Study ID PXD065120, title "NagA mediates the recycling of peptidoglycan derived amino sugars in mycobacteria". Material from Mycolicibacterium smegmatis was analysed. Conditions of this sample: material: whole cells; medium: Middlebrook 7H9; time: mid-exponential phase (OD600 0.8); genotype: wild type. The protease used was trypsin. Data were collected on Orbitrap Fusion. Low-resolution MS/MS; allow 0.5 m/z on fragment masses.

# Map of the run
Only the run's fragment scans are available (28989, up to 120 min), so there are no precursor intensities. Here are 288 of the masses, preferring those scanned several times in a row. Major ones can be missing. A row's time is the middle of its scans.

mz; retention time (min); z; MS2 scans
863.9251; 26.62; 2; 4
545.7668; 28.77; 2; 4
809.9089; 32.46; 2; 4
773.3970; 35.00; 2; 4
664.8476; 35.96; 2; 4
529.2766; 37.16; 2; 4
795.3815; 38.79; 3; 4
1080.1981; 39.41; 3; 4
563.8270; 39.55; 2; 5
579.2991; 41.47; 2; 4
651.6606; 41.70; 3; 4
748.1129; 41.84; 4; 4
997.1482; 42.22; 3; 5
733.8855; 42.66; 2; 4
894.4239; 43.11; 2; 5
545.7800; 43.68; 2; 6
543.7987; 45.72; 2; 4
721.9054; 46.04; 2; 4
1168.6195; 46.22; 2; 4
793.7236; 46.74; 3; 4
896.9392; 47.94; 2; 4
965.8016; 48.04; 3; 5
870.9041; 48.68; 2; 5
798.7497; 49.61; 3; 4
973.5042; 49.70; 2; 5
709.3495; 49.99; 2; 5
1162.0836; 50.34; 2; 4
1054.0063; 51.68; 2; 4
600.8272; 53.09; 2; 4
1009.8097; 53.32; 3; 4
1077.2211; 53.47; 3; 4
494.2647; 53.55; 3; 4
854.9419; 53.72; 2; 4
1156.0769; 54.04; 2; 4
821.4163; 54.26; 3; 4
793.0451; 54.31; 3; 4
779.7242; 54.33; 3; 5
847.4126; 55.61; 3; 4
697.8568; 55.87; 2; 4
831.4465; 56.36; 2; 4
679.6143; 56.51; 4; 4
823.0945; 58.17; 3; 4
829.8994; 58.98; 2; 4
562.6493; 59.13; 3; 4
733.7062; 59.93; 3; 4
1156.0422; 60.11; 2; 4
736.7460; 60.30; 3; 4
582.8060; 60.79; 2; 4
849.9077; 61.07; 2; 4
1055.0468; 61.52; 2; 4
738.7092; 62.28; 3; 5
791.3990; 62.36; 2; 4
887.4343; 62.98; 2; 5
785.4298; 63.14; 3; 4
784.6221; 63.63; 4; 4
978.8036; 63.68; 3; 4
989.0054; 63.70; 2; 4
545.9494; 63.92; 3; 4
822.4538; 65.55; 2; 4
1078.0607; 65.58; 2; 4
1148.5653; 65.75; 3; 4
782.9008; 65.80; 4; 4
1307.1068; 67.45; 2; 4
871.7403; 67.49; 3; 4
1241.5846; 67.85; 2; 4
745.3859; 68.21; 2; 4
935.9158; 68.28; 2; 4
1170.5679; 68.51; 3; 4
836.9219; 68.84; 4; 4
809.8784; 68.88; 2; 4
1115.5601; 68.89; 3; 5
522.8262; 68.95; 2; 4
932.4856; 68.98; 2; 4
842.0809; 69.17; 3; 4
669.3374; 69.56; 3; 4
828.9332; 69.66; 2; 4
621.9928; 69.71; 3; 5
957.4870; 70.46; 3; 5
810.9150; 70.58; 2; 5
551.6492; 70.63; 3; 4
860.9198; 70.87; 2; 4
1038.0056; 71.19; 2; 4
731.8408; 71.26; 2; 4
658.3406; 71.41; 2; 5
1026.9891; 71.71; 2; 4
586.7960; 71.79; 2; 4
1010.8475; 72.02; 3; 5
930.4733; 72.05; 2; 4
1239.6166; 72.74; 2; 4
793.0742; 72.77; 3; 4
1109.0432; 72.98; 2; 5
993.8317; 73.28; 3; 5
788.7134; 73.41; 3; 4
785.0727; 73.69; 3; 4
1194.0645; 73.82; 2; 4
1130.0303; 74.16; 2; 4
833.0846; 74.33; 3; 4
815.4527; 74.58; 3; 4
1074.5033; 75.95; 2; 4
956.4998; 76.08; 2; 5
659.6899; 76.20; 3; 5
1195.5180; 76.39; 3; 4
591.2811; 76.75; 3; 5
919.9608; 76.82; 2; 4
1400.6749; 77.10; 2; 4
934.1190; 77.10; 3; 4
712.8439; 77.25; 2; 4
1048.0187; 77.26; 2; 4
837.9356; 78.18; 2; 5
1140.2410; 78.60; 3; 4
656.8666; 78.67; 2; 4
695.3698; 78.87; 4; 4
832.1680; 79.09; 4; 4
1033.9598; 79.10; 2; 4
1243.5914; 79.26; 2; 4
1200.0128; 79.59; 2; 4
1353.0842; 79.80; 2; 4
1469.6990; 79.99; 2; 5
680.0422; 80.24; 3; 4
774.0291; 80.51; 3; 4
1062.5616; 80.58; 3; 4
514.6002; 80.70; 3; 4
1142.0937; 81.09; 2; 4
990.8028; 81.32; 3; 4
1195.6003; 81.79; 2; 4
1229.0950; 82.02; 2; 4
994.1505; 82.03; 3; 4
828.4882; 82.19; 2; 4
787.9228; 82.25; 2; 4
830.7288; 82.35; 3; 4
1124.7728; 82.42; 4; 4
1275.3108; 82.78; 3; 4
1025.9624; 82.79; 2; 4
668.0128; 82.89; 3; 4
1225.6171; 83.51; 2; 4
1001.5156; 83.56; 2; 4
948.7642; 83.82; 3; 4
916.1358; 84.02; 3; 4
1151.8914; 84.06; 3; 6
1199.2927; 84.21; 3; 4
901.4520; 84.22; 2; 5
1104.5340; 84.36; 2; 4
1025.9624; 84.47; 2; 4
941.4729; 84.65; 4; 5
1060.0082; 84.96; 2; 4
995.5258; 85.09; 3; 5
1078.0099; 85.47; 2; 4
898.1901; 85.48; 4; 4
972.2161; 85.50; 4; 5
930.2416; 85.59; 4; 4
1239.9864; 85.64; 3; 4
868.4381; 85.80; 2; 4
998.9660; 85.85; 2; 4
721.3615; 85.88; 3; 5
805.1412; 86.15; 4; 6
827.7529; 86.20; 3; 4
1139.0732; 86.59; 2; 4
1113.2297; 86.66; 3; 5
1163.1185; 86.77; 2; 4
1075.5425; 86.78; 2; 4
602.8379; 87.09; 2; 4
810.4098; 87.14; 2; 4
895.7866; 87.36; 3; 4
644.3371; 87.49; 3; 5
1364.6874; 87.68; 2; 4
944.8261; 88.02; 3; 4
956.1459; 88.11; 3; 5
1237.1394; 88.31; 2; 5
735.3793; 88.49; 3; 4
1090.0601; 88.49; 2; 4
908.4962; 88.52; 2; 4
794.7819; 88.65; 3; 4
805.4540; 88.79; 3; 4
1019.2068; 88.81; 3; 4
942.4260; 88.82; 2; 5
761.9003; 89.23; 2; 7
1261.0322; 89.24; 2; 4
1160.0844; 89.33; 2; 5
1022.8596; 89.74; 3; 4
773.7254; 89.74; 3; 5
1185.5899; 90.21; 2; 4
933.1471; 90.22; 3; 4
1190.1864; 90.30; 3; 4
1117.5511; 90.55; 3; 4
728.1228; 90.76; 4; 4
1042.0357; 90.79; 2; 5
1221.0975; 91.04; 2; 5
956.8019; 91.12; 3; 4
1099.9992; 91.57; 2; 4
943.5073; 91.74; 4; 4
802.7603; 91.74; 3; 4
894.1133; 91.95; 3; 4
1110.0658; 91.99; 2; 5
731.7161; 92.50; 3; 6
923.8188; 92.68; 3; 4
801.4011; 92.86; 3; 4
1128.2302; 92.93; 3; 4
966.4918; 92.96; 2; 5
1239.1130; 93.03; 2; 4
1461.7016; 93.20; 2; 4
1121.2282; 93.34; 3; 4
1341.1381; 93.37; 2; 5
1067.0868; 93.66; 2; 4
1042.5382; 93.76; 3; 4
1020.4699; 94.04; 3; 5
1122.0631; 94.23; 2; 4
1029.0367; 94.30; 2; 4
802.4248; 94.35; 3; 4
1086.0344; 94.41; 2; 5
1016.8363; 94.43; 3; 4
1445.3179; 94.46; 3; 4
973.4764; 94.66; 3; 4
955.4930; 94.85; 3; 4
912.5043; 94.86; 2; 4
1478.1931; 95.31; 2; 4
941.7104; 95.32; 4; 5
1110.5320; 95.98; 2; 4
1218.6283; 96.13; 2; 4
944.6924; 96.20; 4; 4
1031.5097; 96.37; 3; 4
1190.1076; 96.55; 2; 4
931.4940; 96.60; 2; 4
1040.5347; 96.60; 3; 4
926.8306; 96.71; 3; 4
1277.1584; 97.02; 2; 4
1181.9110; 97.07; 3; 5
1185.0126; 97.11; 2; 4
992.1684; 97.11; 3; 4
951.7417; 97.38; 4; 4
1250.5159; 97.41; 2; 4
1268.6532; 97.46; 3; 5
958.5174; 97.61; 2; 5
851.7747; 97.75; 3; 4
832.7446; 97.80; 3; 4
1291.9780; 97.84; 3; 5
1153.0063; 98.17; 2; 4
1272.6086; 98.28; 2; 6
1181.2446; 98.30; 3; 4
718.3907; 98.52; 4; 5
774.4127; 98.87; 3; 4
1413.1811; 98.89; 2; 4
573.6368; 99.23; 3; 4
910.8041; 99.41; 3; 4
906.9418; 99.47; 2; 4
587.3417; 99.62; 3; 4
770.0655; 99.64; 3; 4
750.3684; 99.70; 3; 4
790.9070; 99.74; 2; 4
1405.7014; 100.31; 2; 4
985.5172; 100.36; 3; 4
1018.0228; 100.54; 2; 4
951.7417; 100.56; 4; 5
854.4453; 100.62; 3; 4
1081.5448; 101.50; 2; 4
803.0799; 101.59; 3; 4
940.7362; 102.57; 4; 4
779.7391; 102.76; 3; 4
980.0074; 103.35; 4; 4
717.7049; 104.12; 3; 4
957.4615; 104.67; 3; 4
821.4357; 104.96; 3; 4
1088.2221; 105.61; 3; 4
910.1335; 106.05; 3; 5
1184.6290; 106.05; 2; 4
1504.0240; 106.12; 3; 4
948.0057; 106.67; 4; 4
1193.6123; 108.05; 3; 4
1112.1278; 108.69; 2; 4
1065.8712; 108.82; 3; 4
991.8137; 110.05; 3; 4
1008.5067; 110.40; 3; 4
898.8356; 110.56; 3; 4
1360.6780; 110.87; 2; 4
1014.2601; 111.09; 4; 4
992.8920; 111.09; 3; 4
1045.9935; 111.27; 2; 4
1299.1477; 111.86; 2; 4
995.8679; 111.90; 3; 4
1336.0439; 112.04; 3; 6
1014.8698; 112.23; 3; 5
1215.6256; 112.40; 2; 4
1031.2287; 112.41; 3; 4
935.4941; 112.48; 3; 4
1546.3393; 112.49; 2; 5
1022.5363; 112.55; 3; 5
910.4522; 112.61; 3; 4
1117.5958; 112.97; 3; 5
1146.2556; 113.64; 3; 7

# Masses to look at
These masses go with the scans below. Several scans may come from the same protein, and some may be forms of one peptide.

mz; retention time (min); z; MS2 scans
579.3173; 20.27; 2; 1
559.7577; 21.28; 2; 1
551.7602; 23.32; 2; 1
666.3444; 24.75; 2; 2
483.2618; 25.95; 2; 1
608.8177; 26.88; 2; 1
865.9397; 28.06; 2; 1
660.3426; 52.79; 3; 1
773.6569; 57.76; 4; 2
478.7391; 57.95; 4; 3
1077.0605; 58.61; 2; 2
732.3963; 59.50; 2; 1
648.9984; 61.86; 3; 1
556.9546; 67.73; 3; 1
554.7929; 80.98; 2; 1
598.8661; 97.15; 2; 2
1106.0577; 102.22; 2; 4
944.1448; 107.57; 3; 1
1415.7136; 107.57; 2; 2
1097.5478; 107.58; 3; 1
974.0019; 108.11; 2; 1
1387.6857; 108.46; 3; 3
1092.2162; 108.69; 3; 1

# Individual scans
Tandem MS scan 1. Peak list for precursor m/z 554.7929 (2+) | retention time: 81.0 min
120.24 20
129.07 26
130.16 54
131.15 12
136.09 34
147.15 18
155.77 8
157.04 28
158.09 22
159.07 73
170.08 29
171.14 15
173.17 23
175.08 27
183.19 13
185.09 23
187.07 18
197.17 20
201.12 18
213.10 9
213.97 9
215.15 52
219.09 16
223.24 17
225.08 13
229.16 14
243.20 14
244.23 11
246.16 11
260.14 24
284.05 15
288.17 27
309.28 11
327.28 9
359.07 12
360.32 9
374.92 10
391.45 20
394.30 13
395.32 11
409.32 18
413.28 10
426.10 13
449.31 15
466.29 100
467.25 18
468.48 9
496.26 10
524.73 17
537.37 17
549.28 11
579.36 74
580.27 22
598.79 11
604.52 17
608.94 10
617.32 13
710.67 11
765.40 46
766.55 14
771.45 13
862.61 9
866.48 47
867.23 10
Ion assignments: 175.08 -> y1 +R, 409.32 -> y3 +SF, 466.29 -> y4 +G, 579.36 -> y5 +I, 765.40 -> y6 +W, 866.48 -> y7 +T, 243.20 -> b2 +EL, 225.08 -> b2-H2O, 215.15 -> a2, 120.24 -> immonium F, 159.07 -> immonium W, 467.25 -> y4 isotope, 580.27 -> y5 isotope, 766.55 -> y6 isotope
Potential peptides: {"ELTWIGSFR": "near certain"}

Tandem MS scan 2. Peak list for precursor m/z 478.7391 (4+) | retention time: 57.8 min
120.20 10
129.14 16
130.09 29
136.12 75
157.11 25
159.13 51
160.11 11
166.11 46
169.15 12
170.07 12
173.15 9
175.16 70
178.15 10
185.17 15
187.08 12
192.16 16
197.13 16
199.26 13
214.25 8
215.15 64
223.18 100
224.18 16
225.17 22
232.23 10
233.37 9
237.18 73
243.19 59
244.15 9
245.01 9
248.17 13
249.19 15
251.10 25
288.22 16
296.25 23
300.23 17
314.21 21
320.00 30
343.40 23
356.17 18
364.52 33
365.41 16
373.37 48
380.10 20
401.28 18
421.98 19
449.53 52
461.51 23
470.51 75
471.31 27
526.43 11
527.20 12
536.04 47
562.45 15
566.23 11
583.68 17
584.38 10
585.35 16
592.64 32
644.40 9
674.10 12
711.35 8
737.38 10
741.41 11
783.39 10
Ion assignments: 175.16 -> y1 +R, 166.11 -> y2^2+ +R, 373.37 -> y5^2+ +EER, 320.00 -> y7^3+ +PD, 536.04 -> y8^2+ +L, 592.64 -> y9^2+ +L, 674.10 -> y10^2+ +Y, 251.10 -> b2 +SY, 380.10 -> b3 +E, 566.23 -> b4 +W, 584.38 -> b9^2+, 711.35 -> b5-H2O, 223.18 -> a2, 136.12 -> immonium Y, 159.13 -> immonium W
Potential peptides: {"SYEWYLLPDEERRR": "near certain"}

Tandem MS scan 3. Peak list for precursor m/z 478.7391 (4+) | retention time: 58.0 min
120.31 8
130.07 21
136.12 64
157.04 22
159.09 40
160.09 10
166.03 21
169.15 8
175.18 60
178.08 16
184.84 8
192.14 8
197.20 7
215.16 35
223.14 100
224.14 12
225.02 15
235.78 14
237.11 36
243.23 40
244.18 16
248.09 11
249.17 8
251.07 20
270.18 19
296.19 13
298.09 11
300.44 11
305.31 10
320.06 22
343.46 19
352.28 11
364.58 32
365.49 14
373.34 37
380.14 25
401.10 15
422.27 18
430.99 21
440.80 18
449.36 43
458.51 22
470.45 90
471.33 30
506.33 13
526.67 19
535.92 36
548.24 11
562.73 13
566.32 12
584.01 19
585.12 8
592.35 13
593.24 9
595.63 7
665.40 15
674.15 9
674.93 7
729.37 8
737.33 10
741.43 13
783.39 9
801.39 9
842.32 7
Same precursor as scan 2 and at about the same time. Shared peaks include scan 2's b3, b4, y1, y5^2+, y7^3+, y8^2+, y9^2+ and y10^2+.
Ion assignments: 175.18 -> y1 +R, 373.34 -> y5^2+, 320.06 -> y7^3+ +PD, 535.92 -> y8^2+ +L, 592.35 -> y9^2+ +L, 674.15 -> y10^2+ +Y, 251.07 -> b2 +SY, 380.14 -> b3 +E, 566.32 -> b4 +W, 729.37 -> b5 +Y, 842.32 -> b6 +L, 548.24 -> b4-H2O, 223.14 -> a2, 136.12 -> immonium Y, 159.09 -> immonium W
Potential peptides: {"SYEWYLLPDEERRR": "near certain"}

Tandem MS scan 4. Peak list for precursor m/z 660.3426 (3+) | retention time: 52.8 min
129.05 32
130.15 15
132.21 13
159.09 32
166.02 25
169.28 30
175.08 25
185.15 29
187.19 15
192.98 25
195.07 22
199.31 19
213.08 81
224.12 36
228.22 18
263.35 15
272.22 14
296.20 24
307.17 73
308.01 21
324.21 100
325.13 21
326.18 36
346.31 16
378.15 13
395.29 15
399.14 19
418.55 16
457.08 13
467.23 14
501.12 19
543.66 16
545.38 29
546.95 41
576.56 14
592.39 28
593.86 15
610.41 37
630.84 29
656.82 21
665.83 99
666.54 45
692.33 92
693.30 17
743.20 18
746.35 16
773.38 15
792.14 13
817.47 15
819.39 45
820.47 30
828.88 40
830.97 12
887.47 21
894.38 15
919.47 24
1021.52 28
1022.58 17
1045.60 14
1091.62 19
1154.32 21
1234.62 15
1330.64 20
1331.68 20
Ion assignments: 175.08 -> y1 +R, 692.33 -> y6, 919.47 -> y8 +VK, 1091.62 -> y10 +AT, 1330.64 -> y13 +PAA, 665.83 -> y13^2+, 828.88 -> y16^2+ +PDI, 324.21 -> b2 +WH, 746.35 -> b6, 817.47 -> b7 +A, 296.20 -> a2, 159.09 -> immonium W, 693.30 -> y6 isotope, 1331.68 -> y13 isotope
Potential peptides: {"WHPDIPAAATVKPGSEFR": "near certain"}

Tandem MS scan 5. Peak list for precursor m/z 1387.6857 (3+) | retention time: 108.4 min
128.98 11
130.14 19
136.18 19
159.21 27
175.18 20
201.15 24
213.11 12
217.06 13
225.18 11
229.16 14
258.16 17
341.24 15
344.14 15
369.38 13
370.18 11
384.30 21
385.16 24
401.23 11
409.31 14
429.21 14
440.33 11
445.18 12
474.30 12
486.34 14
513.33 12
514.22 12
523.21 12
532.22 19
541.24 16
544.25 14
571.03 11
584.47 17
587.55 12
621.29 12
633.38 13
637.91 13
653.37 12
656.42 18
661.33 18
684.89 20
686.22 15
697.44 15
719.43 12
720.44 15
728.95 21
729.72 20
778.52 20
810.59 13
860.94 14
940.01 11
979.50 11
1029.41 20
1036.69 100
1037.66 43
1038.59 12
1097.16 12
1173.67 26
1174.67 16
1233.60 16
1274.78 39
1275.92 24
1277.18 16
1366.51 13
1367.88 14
Ion assignments: 175.18 -> y1 +R, 385.16 -> y3 +PL, 513.33 -> y4 +Q, 584.47 -> y5 +A, 697.44 -> y6 +L, 810.59 -> y7 +L, 1036.69 -> y9 +PE, 1173.67 -> y10 +H, 587.55 -> y10^2+, 1274.78 -> y11 +T, 637.91 -> y11^2+, 1029.41 -> y17^2+, 514.22 -> b5, 728.95 -> b13^2+, 778.52 -> b14^2+ +V, 258.16 -> a3, 486.34 -> a5, 719.43 -> y12^2+ or y18^3+, 136.18 -> immonium Y, 159.21 -> immonium W, 1037.66 -> y9 isotope, 1174.67 -> y10 isotope, 1275.92 -> y11 isotope
Potential peptides: {"VADIDLFDHMNNAVYWTVVEDYLYTHPELLAQPLR": "very likely"}

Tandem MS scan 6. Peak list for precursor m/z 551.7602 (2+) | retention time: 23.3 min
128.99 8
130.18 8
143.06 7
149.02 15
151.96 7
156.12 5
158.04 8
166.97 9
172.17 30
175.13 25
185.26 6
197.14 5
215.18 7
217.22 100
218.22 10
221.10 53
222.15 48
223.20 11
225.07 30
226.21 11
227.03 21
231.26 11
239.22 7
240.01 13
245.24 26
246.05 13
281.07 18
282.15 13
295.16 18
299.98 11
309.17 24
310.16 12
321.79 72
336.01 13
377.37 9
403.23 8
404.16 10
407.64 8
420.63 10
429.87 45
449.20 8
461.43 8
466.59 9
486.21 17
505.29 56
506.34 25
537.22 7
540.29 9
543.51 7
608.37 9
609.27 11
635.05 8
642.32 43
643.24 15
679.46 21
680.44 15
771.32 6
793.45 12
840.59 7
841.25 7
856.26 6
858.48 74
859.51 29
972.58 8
Ion assignments: 175.13 -> y1 +R, 505.29 -> y5, 642.32 -> y6 +H, 321.79 -> y6^2+, 771.32 -> y7 +E, 858.48 -> y8 +S, 429.87 -> y8^2+, 486.21 -> y9^2+ +L, 245.24 -> b2 +ML, 217.22 -> a2, 506.34 -> y5 isotope, 643.24 -> y6 isotope, 859.51 -> y8 isotope
Potential peptides: {"MLSEHGMAAR": "near certain"}

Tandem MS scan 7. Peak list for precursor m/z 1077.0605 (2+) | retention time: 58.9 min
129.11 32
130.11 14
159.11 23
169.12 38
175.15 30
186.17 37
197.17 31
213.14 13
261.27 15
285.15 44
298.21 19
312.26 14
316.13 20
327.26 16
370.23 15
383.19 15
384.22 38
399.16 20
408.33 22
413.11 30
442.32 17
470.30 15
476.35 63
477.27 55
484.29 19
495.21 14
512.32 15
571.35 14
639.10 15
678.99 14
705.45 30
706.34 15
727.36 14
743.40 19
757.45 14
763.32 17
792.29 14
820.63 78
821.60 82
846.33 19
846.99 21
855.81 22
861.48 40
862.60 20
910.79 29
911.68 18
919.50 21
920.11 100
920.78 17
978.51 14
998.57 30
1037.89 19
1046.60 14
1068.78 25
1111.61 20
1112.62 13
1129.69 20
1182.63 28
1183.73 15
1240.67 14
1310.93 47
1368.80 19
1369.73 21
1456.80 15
Ion assignments: 261.27 -> y2 +NK, 408.33 -> y3 +F, 705.45 -> y6 +PAE, 861.48 -> y7 +R, 998.57 -> y8 +H, 1111.61 -> y9 +L, 1182.63 -> y10 +A, 1368.80 -> y12 +SV, 821.60 -> y14^2+ +WS, 919.50 -> y16^2+ +PV, 316.13 -> b3 +ISD, 413.11 -> b4 +P, 512.32 -> b5 +V, 129.11 -> y1-H2O, 298.21 -> b3-H2O, 484.29 -> a5, 757.45 -> a7, 159.11 -> immonium W, 706.34 -> y6 isotope, 862.60 -> y7 isotope, 1112.62 -> y9 isotope, 1183.73 -> y10 isotope
Potential peptides: {"ISDPVWSSVALHRPAEFNK": "near certain"}

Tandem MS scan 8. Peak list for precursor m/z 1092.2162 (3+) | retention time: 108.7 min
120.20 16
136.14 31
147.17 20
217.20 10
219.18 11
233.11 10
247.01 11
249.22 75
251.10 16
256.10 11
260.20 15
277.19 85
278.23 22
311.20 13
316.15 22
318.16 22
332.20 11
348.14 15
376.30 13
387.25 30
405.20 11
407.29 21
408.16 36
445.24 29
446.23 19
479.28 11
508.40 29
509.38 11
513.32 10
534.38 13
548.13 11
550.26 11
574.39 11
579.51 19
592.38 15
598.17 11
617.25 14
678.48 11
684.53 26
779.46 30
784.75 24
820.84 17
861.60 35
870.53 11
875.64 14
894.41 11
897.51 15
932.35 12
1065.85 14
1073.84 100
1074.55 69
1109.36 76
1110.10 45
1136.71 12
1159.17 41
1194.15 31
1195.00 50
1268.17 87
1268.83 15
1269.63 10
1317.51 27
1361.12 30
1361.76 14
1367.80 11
Ion assignments: 147.17 -> y1 +K, 260.20 -> y2 +L, 407.29 -> y3 +F, 508.40 -> y4 +T, 579.51 -> y5 +A, 779.46 -> y7 +EA, 894.41 -> y8 +D, 875.64 -> y16^2+, 932.35 -> y17^2+ +L, 1073.84 -> y20^2+ +PGE, 1109.36 -> y21^2+ +A, 1194.15 -> y23^2+ +AV, 1317.51 -> y25^2+ +VF, 1361.12 -> y26^2+ +S, 277.19 -> b2 +YL, 408.16 -> b3 +M, 870.53 -> b7-H2O, 249.22 -> a2, 120.20 -> immonium F, 136.14 -> immonium Y, 509.38 -> y4 isotope
Potential peptides: {"YLMFSVFAVAPGELGEDRADVIDEAATFLK": "near certain"}

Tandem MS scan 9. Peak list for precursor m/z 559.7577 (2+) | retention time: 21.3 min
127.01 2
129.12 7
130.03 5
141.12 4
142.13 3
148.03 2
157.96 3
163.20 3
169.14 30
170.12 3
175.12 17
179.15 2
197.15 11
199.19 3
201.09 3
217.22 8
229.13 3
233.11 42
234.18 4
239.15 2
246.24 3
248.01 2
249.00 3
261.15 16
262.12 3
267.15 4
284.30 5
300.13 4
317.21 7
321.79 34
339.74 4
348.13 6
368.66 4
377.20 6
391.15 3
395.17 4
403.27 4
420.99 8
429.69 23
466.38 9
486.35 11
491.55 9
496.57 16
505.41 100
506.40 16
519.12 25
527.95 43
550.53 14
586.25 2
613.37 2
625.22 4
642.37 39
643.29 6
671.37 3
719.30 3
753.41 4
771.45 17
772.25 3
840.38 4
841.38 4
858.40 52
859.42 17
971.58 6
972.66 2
Compared with scan 6, the neutral mass is about 15.99 Da heavier. The peaks in common include that scan's y1, y5, y6, y6^2+, y7, y8, y8^2+ and y9^2+. Shifted by that mass: scan 6's b2 to 261.15.
Ion assignments: 175.12 -> y1 +R, 246.24 -> y2 +A, 317.21 -> y3 +A, 505.41 -> y5 +GM, 642.37 -> y6 +H, 321.79 -> y6^2+, 771.45 -> y7 +E, 858.40 -> y8 +S, 429.69 -> y8^2+, 971.58 -> y9 +L, 486.35 -> y9^2+, 261.15 -> b2 +M(+15.99)L, 348.13 -> b3 +S, 671.37 -> b6 +EHG, 229.13 -> y2-NH3, 300.13 -> y3-NH3, 753.41 -> y7-H2O, 840.38 -> y8-H2O, 841.38 -> y8-NH3, 233.11 -> a2, 506.40 -> y5 isotope, 859.42 -> y8 isotope, 972.66 -> y9 isotope
Potential peptides: {"M(+15.99)LSEHGMAAR": "near certain"}

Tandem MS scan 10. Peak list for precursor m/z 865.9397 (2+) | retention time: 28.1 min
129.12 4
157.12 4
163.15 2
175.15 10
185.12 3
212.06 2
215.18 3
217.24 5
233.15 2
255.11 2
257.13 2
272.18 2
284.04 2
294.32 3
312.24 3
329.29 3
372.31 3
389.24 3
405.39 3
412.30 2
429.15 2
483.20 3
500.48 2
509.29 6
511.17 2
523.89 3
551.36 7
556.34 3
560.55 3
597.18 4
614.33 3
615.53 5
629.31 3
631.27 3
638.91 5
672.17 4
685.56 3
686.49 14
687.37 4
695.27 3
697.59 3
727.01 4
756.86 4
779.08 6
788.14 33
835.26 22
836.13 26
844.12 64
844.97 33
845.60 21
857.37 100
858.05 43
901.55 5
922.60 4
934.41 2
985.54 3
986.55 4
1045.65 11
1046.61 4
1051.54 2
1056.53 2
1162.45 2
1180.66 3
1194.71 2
Ion assignments: 175.15 -> y1 +R, 272.18 -> y2 +P, 329.29 -> y3 +G, 922.60 -> y8, 1051.54 -> y9 +E, 1180.66 -> y10 +E, 788.14 -> y13^2+ +HTR, 294.32 -> b2 +RH, 551.36 -> b4 +TR, 157.12 -> y1-H2O, 255.11 -> y2-NH3, 312.24 -> y3-NH3, 412.30 -> y4-H2O, 129.12 -> a1, 857.37 -> precursor-H2O^2+
Potential peptides: {"RHTREETPFFTGPR": "near certain"}

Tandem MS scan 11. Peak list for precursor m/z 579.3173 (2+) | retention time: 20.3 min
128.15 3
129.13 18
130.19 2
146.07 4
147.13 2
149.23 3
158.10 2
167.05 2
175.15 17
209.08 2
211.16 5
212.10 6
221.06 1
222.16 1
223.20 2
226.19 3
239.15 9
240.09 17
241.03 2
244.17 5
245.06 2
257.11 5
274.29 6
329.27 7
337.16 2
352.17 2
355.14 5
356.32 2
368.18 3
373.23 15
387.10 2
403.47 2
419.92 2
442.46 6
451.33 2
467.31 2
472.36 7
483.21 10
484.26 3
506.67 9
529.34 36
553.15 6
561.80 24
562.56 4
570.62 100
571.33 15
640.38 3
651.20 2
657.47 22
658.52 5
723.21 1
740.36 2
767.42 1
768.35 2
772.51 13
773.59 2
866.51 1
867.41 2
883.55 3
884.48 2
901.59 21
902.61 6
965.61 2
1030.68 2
Ion assignments: 175.15 -> y1 +R, 274.29 -> y2 +V, 373.23 -> y3 +V, 472.36 -> y4 +V, 529.34 -> y5 +G, 657.47 -> y6 +K, 329.27 -> y6^2+, 772.51 -> y7 +D, 901.59 -> y8 +E, 257.11 -> b2 +QQ, 640.38 -> y6-NH3, 883.55 -> y8-H2O, 239.15 -> b2-H2O, 240.09 -> b2-NH3, 368.18 -> b3-H2O, 483.21 -> b4-H2O, 767.42 -> b7-H2O, 768.35 -> b7-NH3, 866.51 -> b8-H2O, 867.41 -> b8-NH3, 965.61 -> b9-H2O, 570.62 -> precursor-H2O^2+, 658.52 -> y6 isotope, 773.59 -> y7 isotope, 902.61 -> y8 isotope
Potential peptides: {"QQEDKGVVVR": "near certain"}

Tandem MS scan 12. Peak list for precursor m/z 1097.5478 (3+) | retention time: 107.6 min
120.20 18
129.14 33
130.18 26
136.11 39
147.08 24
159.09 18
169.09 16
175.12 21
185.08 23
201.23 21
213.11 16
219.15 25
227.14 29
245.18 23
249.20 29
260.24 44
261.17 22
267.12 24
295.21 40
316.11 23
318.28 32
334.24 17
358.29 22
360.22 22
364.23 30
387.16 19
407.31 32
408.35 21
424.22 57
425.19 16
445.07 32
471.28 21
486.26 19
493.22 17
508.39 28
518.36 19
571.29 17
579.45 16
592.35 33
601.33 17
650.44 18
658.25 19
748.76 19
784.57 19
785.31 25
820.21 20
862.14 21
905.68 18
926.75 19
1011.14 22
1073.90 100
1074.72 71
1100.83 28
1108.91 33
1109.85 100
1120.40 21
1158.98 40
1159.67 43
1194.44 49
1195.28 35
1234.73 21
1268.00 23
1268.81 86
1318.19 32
Compared with scan 8, the neutral mass is about 15.99 Da heavier. Recurring here: that scan's y1, y2, y3, y4, y5, y20^2+, y21^2+ and y23^2+. Shifted by that mass: scan 8's b3 to 424.22.
Ion assignments: 147.08 -> y1 +K, 260.24 -> y2 +L, 407.31 -> y3 +F, 508.39 -> y4 +T, 579.45 -> y5 +A, 650.44 -> y6 +A, 1073.90 -> y20^2+, 1108.91 -> y21^2+ +A, 1158.98 -> y22^2+ +V, 1194.44 -> y23^2+ +A, 1268.00 -> y24^2+ +F, 424.22 -> b3 +YLM(+15.99), 571.29 -> b4 +F, 658.25 -> b5 +S, 129.14 -> y1-H2O, 249.20 -> a2, 120.20 -> immonium F, 136.11 -> immonium Y, 425.19 -> b3 isotope
Potential peptides: {"YLM(+15.99)FSVFAVAPGELGEDRADVIDEAATFLK": "very likely"}

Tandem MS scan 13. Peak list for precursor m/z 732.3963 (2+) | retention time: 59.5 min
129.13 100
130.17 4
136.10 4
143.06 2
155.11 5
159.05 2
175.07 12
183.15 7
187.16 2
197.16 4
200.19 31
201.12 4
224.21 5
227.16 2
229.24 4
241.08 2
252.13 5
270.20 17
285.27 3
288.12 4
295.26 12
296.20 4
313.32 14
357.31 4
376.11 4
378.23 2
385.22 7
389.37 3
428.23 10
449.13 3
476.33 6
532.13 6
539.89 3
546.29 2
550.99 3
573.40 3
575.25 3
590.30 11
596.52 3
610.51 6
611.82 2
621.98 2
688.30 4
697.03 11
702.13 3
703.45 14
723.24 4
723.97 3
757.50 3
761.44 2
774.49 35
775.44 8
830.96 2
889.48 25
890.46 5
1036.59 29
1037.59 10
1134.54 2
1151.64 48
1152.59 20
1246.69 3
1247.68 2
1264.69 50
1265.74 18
Ion assignments: 175.07 -> y1 +R, 288.12 -> y2 +I, 389.37 -> y3 +T, 476.33 -> y4 +S, 590.30 -> y5 +N, 703.45 -> y6 +L, 774.49 -> y7 +A, 889.48 -> y8 +D, 1036.59 -> y9 +F, 1151.64 -> y10 +D, 1264.69 -> y11 +L, 697.03 -> y12^2+ +K, 200.19 -> b2 +AK, 313.32 -> b3 +L, 428.23 -> b4 +D, 575.25 -> b5 +F, 761.44 -> b7 +DA, 270.20 -> y2-H2O, 573.40 -> y5-NH3, 757.50 -> y7-NH3, 1134.54 -> y10-NH3, 1246.69 -> y11-H2O, 183.15 -> b2-NH3, 295.26 -> b3-H2O, 285.27 -> a3, 775.44 -> y7 isotope, 890.46 -> y8 isotope, 1037.59 -> y9 isotope, 1152.59 -> y10 isotope, 1265.74 -> y11 isotope
Potential peptides: {"AKLDFDALNSTIR": "near certain"}

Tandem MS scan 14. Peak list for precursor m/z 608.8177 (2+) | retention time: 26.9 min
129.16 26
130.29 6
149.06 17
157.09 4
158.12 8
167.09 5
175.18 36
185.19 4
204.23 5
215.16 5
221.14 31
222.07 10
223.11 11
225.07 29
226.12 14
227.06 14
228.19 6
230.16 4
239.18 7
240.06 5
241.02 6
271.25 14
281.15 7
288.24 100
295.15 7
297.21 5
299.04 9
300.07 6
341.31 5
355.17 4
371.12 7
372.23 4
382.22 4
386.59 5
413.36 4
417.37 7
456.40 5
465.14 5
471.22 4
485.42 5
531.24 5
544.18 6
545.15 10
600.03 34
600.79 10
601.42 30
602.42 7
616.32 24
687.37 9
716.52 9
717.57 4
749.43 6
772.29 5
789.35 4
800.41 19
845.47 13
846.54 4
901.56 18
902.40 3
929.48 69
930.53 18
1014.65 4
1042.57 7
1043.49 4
Ion assignments: 175.18 -> y1 +R, 288.24 -> y2 +I, 417.37 -> y3 +E, 601.42 -> y5 +AL, 716.52 -> y6 +D, 845.47 -> y7 +E, 545.15 -> y9^2+ +SR, 129.16 -> b2 +AG, 372.23 -> b4 +SR, 616.32 -> b6 +ED, 687.37 -> b7 +A, 800.41 -> b8 +L, 929.48 -> b9 +E, 1042.57 -> b10 +I, 157.09 -> y1-H2O, 158.12 -> y1-NH3, 271.25 -> y2-NH3, 355.17 -> b4-NH3, 600.03 -> precursor-H2O^2+, 602.42 -> y5 isotope, 717.57 -> y6 isotope, 846.54 -> y7 isotope, 930.53 -> b9 isotope, 1043.49 -> b10 isotope
Potential peptides: {"AGSREDALEIR": "near certain"}

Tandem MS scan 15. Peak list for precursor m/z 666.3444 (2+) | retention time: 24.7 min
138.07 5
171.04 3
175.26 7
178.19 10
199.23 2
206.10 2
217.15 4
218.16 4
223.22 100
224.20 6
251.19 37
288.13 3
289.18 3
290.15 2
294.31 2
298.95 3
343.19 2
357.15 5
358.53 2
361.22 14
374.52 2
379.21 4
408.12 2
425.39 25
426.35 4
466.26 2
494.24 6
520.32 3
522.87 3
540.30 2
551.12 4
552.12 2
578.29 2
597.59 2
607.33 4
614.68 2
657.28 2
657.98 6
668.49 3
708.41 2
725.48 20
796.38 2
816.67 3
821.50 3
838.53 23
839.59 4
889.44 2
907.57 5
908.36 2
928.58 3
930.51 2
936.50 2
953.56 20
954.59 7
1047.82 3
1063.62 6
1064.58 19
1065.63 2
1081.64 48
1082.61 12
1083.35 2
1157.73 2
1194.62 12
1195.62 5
Ion assignments: 175.26 -> y1 +R, 425.39 -> y3 +HL, 540.30 -> y4 +D, 668.49 -> y5 +Q, 725.48 -> y6 +G, 838.53 -> y7 +I, 953.56 -> y8 +D, 1081.64 -> y9 +Q, 1194.62 -> y10 +I, 251.19 -> b2 +HI, 379.21 -> b3 +Q, 494.24 -> b4 +D, 607.33 -> b5 +I, 907.57 -> b8 +GQD, 1157.73 -> b10 +HL, 708.41 -> y6-NH3, 821.50 -> y7-NH3, 936.50 -> y8-NH3, 1063.62 -> y9-H2O, 1064.58 -> y9-NH3, 361.22 -> b3-H2O, 889.44 -> b8-H2O, 223.22 -> a2, 426.35 -> y3 isotope, 839.59 -> y7 isotope, 954.59 -> y8 isotope, 1065.63 -> y9-NH3 isotope, 1082.61 -> y9 isotope, 1195.62 -> y10 isotope
Potential peptides: {"HIQDIGQDHLR": "near certain"}

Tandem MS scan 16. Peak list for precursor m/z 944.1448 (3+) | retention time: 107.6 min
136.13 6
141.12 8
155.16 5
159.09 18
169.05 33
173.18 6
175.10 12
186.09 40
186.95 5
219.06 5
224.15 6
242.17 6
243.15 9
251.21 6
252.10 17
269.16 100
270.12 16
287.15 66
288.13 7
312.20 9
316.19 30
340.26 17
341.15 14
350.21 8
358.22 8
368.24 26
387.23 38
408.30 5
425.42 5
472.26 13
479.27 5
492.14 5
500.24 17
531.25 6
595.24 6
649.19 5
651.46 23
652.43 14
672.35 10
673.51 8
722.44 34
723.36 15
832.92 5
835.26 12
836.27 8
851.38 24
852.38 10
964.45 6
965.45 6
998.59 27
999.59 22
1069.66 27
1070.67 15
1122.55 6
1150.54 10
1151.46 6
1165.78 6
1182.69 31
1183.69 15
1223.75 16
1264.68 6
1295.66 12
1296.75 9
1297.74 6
Ion assignments: 175.10 -> y1 +R, 312.20 -> y2 +H, 425.42 -> y3 +L, 651.46 -> y5 +PE, 722.44 -> y6 +A, 851.38 -> y7 +E, 998.59 -> y8 +F, 1069.66 -> y9 +A, 1182.69 -> y10 +L, 1295.66 -> y11 +I, 186.09 -> b2 +AN, 287.15 -> b3 +T, 242.17 -> b5^2+ +VP, 408.30 -> y3-NH3, 169.05 -> b2-NH3, 269.16 -> b3-H2O, 368.24 -> b4-H2O, 358.22 -> a4, 136.13 -> immonium Y, 159.09 -> immonium W, 723.36 -> y6 isotope, 852.38 -> y7 isotope, 1070.67 -> y9 isotope, 1183.69 -> y10 isotope, 1296.75 -> y11 isotope
Potential peptides: {"ANTVPAFALGDYEWILAFEAPELHR": "near certain"}

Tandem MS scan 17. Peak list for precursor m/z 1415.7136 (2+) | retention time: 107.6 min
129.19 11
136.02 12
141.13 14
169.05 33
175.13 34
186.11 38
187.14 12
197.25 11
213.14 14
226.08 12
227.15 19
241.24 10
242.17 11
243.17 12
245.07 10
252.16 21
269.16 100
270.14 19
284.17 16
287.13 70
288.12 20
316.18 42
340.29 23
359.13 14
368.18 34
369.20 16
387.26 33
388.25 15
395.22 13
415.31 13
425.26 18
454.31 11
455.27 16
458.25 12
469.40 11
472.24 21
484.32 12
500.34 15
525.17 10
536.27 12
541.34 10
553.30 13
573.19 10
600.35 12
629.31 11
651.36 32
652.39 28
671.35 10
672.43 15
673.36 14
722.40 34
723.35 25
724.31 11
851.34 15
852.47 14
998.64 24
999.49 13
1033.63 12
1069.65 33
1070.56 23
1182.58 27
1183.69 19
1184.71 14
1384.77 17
The same neutral mass as scan 16, in a different charge state and at about the same time. The peaks in common include scan 16's y1, y3, y5, y6, y7, y8, y9 and y10.
Ion assignments: 175.13 -> y1 +R, 425.26 -> y3 +LH, 651.36 -> y5 +PE, 722.40 -> y6 +A, 851.34 -> y7 +E, 998.64 -> y8 +F, 1069.65 -> y9 +A, 1182.58 -> y10 +L, 186.11 -> b2 +AN, 287.13 -> b3 +T, 169.05 -> b2-NH3, 269.16 -> b3-H2O, 368.18 -> b4-H2O, 455.27 -> a5, 536.27 -> b6-H2O or y4-H2O, 136.02 -> immonium Y, 999.49 -> y8 isotope, 1070.56 -> y9 isotope, 1183.69 -> y10 isotope
Potential peptides: {"ANTVPAFALGDYEWILAFEAPELHR": "very likely"}

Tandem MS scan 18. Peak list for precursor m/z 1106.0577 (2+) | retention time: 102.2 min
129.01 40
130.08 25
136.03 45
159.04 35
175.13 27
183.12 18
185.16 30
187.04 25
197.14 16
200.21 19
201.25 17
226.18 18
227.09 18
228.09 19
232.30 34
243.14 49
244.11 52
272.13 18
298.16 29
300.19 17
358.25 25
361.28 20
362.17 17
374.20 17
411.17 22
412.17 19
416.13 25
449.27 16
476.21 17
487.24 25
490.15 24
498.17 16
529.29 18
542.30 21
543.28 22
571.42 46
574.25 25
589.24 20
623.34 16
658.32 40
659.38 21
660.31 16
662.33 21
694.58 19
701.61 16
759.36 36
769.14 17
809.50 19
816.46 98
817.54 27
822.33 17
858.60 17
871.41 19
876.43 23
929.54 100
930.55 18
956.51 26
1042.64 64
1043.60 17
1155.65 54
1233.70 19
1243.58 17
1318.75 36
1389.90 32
Ion assignments: 175.13 -> y1 +R, 232.30 -> y2 +G, 361.28 -> y3 +E, 571.42 -> y5 +PI, 658.32 -> y6 +S, 759.36 -> y7 +T, 816.46 -> y8 +G, 929.54 -> y9 +L, 1042.64 -> y10 +I, 1155.65 -> y11 +L, 1318.75 -> y12 +Y, 1389.90 -> y13 +A, 244.11 -> b2 +WG, 822.33 -> b7, 226.18 -> b2-H2O, 490.15 -> b4-H2O, 876.43 -> b8-NH3, 136.03 -> immonium Y, 659.38 -> y6 isotope, 817.54 -> y8 isotope, 930.55 -> y9 isotope, 1043.60 -> y10 isotope
Potential peptides: {"WGYTGEQAYLILGTSPIEGR": "near certain"}

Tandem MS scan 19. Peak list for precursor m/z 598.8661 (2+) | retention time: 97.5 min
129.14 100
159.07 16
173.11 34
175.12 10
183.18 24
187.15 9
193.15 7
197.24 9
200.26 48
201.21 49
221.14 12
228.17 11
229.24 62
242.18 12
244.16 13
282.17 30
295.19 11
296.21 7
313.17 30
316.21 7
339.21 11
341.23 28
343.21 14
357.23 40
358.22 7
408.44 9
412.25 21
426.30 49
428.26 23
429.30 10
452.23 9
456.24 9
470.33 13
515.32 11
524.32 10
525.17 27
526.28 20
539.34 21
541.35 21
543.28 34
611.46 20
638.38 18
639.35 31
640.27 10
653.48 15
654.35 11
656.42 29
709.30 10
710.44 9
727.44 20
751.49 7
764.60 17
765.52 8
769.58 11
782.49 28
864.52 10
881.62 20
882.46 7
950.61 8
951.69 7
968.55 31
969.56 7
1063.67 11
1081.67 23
Ion assignments: 229.24 -> y2 +LP, 357.23 -> y3 +K, 428.26 -> y4 +A, 541.35 -> y5 +I, 201.21 -> b2 +IS, 543.28 -> b5 +VEN, 656.42 -> b6 +L, 769.58 -> b7 +I, 968.55 -> b9 +AK, 1081.67 -> b10 +L, 339.21 -> y3-H2O, 524.32 -> y5-NH3, 183.18 -> b2-H2O, 282.17 -> b3-H2O, 525.17 -> b5-H2O, 638.38 -> b6-H2O, 639.35 -> b6-NH3, 950.61 -> b9-H2O, 1063.67 -> b10-H2O, 173.11 -> a2, 515.32 -> a5, 358.22 -> y3 isotope, 640.27 -> b6-NH3 isotope, 969.56 -> b9 isotope
Potential peptides: {"ISVENLIAKLP": "near certain"}

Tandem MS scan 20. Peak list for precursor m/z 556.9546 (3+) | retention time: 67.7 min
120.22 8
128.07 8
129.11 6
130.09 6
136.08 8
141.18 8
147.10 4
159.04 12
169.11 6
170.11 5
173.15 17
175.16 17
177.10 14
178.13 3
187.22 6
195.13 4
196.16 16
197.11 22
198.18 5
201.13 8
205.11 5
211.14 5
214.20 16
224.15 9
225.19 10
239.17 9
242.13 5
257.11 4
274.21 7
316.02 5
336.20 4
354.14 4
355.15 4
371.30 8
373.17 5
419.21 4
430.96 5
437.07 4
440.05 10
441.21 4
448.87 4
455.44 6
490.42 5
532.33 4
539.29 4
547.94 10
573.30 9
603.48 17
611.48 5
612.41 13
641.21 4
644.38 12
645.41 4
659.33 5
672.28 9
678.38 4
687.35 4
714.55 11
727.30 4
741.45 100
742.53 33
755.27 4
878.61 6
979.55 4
Ion assignments: 175.16 -> y1 +R, 274.21 -> y2 +V, 573.30 -> y4 +WI, 644.38 -> y5 +A, 741.45 -> y6 +P, 371.30 -> y6^2+, 878.61 -> y7 +H, 440.05 -> y7^2+, 979.55 -> y8 +T, 490.42 -> y8^2+, 547.94 -> y9^2+ +D, 612.41 -> y10^2+ +E, 714.55 -> y12^2+ +GF, 242.13 -> b2 +QL, 603.48 -> y10-H2O^2+, 224.15 -> b2-H2O, 225.19 -> b2-NH3, 672.28 -> b6-H2O, 214.20 -> a2, 120.22 -> immonium F, 159.04 -> immonium W, 645.41 -> y5 isotope, 742.53 -> y6 isotope
Potential peptides: {"QLGFEDTHPAWIVR": "near certain"}

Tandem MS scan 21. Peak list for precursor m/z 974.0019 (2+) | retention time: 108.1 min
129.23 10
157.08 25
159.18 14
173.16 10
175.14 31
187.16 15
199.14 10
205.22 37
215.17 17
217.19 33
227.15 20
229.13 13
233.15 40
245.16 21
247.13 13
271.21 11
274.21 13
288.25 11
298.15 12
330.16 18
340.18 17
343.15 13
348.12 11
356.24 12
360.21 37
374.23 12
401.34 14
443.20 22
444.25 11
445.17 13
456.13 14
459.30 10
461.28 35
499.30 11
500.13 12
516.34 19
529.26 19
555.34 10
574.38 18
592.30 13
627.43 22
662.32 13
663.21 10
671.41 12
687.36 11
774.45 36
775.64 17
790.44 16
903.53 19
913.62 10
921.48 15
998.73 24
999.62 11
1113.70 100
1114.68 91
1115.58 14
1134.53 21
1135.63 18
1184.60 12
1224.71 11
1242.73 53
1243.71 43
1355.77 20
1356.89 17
Ion assignments: 175.14 -> y1 +R, 288.25 -> y2 +L, 401.34 -> y3 +L, 627.43 -> y5 +PE, 774.45 -> y6 +F, 903.53 -> y7 +E, 1113.70 -> y9 +PI, 1242.73 -> y10 +E, 1355.77 -> y11 +I, 233.15 -> b2 +TM, 461.28 -> b4 +ID, 592.30 -> b5 +M, 157.08 -> y1-H2O, 271.21 -> y2-NH3, 1224.71 -> y10-H2O, 215.17 -> b2-H2O, 443.20 -> b4-H2O, 687.36 -> b6-H2O, 205.22 -> a2, 775.64 -> y6 isotope, 1243.71 -> y10 isotope, 1356.89 -> y11 isotope
Potential peptides: {"TMIDMIEPIEFPELLR": "near certain"}

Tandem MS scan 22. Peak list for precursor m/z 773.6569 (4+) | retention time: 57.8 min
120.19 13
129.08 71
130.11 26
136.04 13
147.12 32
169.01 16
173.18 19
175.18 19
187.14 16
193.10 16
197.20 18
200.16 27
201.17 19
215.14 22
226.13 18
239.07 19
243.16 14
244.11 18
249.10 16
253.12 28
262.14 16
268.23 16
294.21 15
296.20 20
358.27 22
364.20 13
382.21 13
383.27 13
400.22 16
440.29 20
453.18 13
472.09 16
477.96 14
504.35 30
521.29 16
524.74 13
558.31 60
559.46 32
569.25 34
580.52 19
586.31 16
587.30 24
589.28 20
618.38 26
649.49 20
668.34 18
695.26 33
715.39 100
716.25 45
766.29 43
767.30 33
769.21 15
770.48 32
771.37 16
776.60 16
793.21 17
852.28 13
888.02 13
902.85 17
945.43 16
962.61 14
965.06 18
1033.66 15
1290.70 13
Ion assignments: 147.12 -> y1 +K, 262.14 -> y2 +D, 521.29 -> y5 +GTT, 618.38 -> y6 +P, 715.39 -> y7 +P, 358.27 -> y7^2+, 589.28 -> y11^2+, 1290.70 -> y12 +I, 649.49 -> y18^3+, 695.26 -> b6, 766.29 -> b7 +A, 962.61 -> b9 +PV, 1033.66 -> b10 +A, 668.34 -> b19^3+, 129.08 -> y1-H2O, 244.11 -> y2-H2O, 296.20 -> b3-H2O, 173.18 -> a2, 769.21 -> precursor-H2O^4+, 716.25 -> y7 isotope
Potential peptides: {"VTIEHDAPVALGDKLEIISHTHPPGTTDK": "near certain"}

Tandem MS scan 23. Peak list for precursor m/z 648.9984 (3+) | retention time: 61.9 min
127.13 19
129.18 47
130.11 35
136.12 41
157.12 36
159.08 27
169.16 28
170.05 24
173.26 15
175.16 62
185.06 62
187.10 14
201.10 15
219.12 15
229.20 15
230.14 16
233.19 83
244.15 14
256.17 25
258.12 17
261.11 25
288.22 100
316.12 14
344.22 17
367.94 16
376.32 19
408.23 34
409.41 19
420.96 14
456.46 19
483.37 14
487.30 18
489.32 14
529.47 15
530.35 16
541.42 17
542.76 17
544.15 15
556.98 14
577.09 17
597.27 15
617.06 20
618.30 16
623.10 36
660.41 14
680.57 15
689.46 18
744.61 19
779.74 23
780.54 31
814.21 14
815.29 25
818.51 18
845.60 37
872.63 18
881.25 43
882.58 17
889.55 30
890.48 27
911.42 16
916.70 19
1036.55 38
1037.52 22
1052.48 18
Ion assignments: 175.16 -> y1 +R, 288.22 -> y2 +L, 660.41 -> y6, 623.10 -> y11^2+, 680.57 -> y12^2+ +D, 744.61 -> y13^2+ +Q, 845.60 -> y15^2+ +MA, 881.25 -> y16^2+ +A, 916.70 -> y17^2+ +A, 185.06 -> b2 +LA, 256.17 -> b3 +A, 157.12 -> a2 or y1-H2O
Potential peptides: {"LAAMAQDLAERDSGIDLR": "near certain"}

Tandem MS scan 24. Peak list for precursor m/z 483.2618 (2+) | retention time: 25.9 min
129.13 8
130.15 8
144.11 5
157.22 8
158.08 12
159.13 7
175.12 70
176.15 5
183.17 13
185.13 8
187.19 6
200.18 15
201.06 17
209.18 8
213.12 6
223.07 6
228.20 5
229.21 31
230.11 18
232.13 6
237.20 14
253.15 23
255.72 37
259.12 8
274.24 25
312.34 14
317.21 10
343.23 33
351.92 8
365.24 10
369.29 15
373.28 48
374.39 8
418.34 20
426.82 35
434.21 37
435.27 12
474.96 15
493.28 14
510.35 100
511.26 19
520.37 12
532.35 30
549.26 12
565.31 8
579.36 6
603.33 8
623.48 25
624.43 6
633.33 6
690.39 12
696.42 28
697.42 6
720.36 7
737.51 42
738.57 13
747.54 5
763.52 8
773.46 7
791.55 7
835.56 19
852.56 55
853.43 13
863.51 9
Ion assignments: 175.12 -> y1 +R, 434.21 -> y4 +AST, 549.26 -> y5 +D, 696.42 -> y6 +F, 852.56 -> y7 +R, 426.82 -> y7^2+, 532.35 -> b4, 603.33 -> b5 +A, 690.39 -> b6 +S, 791.55 -> b7 +T, 157.22 -> y1-H2O, 158.08 -> y1-NH3, 259.12 -> y2-NH3, 835.56 -> y7-NH3, 253.15 -> b2-NH3, 773.46 -> b7-H2O, 763.52 -> a7, 435.27 -> y4 isotope, 697.42 -> y6 isotope, 853.43 -> y7 isotope
Potential peptides: {"LRFDASTR": "near certain"}

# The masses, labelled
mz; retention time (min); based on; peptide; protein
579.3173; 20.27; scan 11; QQEDKGVVVR; chdC
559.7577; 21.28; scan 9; M(+15.99)LSEHGMAAR; chdC
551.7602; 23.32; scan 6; MLSEHGMAAR; chdC
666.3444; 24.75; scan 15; HIQDIGQDHLR; Acyl-ACP thioesterase superfamily protein (A0QQX4)
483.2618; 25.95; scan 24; LRFDASTR; Acyl-ACP thioesterase superfamily protein (A0QQX4)
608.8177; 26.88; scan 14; AGSREDALEIR; Acyl-ACP thioesterase superfamily protein (A0QQX4)
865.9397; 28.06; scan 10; RHTREETPFFTGPR; chdC
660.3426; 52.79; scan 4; WHPDIPAAATVKPGSEFR; Formamidase (I7GF71)
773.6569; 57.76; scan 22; VTIEHDAPVALGDKLEIISHTHPPGTTDK; Acyl-ACP thioesterase superfamily protein (A0QQX4)
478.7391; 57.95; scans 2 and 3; SYEWYLLPDEERRR; chdC
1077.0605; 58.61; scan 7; ISDPVWSSVALHRPAEFNK; chdC
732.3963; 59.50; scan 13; AKLDFDALNSTIR; chdC
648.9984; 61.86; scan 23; LAAMAQDLAERDSGIDLR; Transcriptional regulator (A0QYQ2)
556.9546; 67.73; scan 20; QLGFEDTHPAWIVR; Acyl-ACP thioesterase superfamily protein (A0QQX4)
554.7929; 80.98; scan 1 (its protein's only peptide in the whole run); ELTWIGSFR; L-idonate 5-dehydrogenase (A0QWE4) (rests on one peptide)
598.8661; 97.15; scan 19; ISVENLIAKLP; chdC
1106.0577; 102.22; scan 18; WGYTGEQAYLILGTSPIEGR; Formamidase (I7GF71)
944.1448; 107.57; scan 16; ANTVPAFALGDYEWILAFEAPELHR; chdC
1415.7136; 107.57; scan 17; ANTVPAFALGDYEWILAFEAPELHR; chdC
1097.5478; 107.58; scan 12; YLM(+15.99)FSVFAVAPGELGEDRADVIDEAATFLK; chdC
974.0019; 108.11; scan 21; TMIDMIEPIEFPELLR; Acyl-ACP thioesterase superfamily protein (A0QQX4)
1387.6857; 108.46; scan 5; VADIDLFDHMNNAVYWTVVEDYLYTHPELLAQPLR; Acyl-ACP thioesterase superfamily protein (A0QQX4)
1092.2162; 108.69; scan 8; YLMFSVFAVAPGELGEDRADVIDEAATFLK; chdC

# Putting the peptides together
- Scans 2, 3, 6, 7, 8, 9, 10, 11, 12, 13, 16, 17 and 19: 9 peptides of Coproheme decarboxylase (chdC, A0QW25). These scans cover residues 2-54, 96-114, 138-161, 168-192 and 207-231 of its 231 residues.
- Scans 4 and 18: 2 peptides of Formamidase (MSMEI_5190, I7GF71). These scans cover residues 25-42 and 352-371 of its 415 residues.
- Scans 5, 14, 15, 20, 21, 22 and 24: 7 peptides of Acyl-ACP thioesterase superfamily protein (MSMEG_0909, A0QQX4). These scans cover residues 53-85, 87-102, 173-183 and 189-252 of its 282 residues.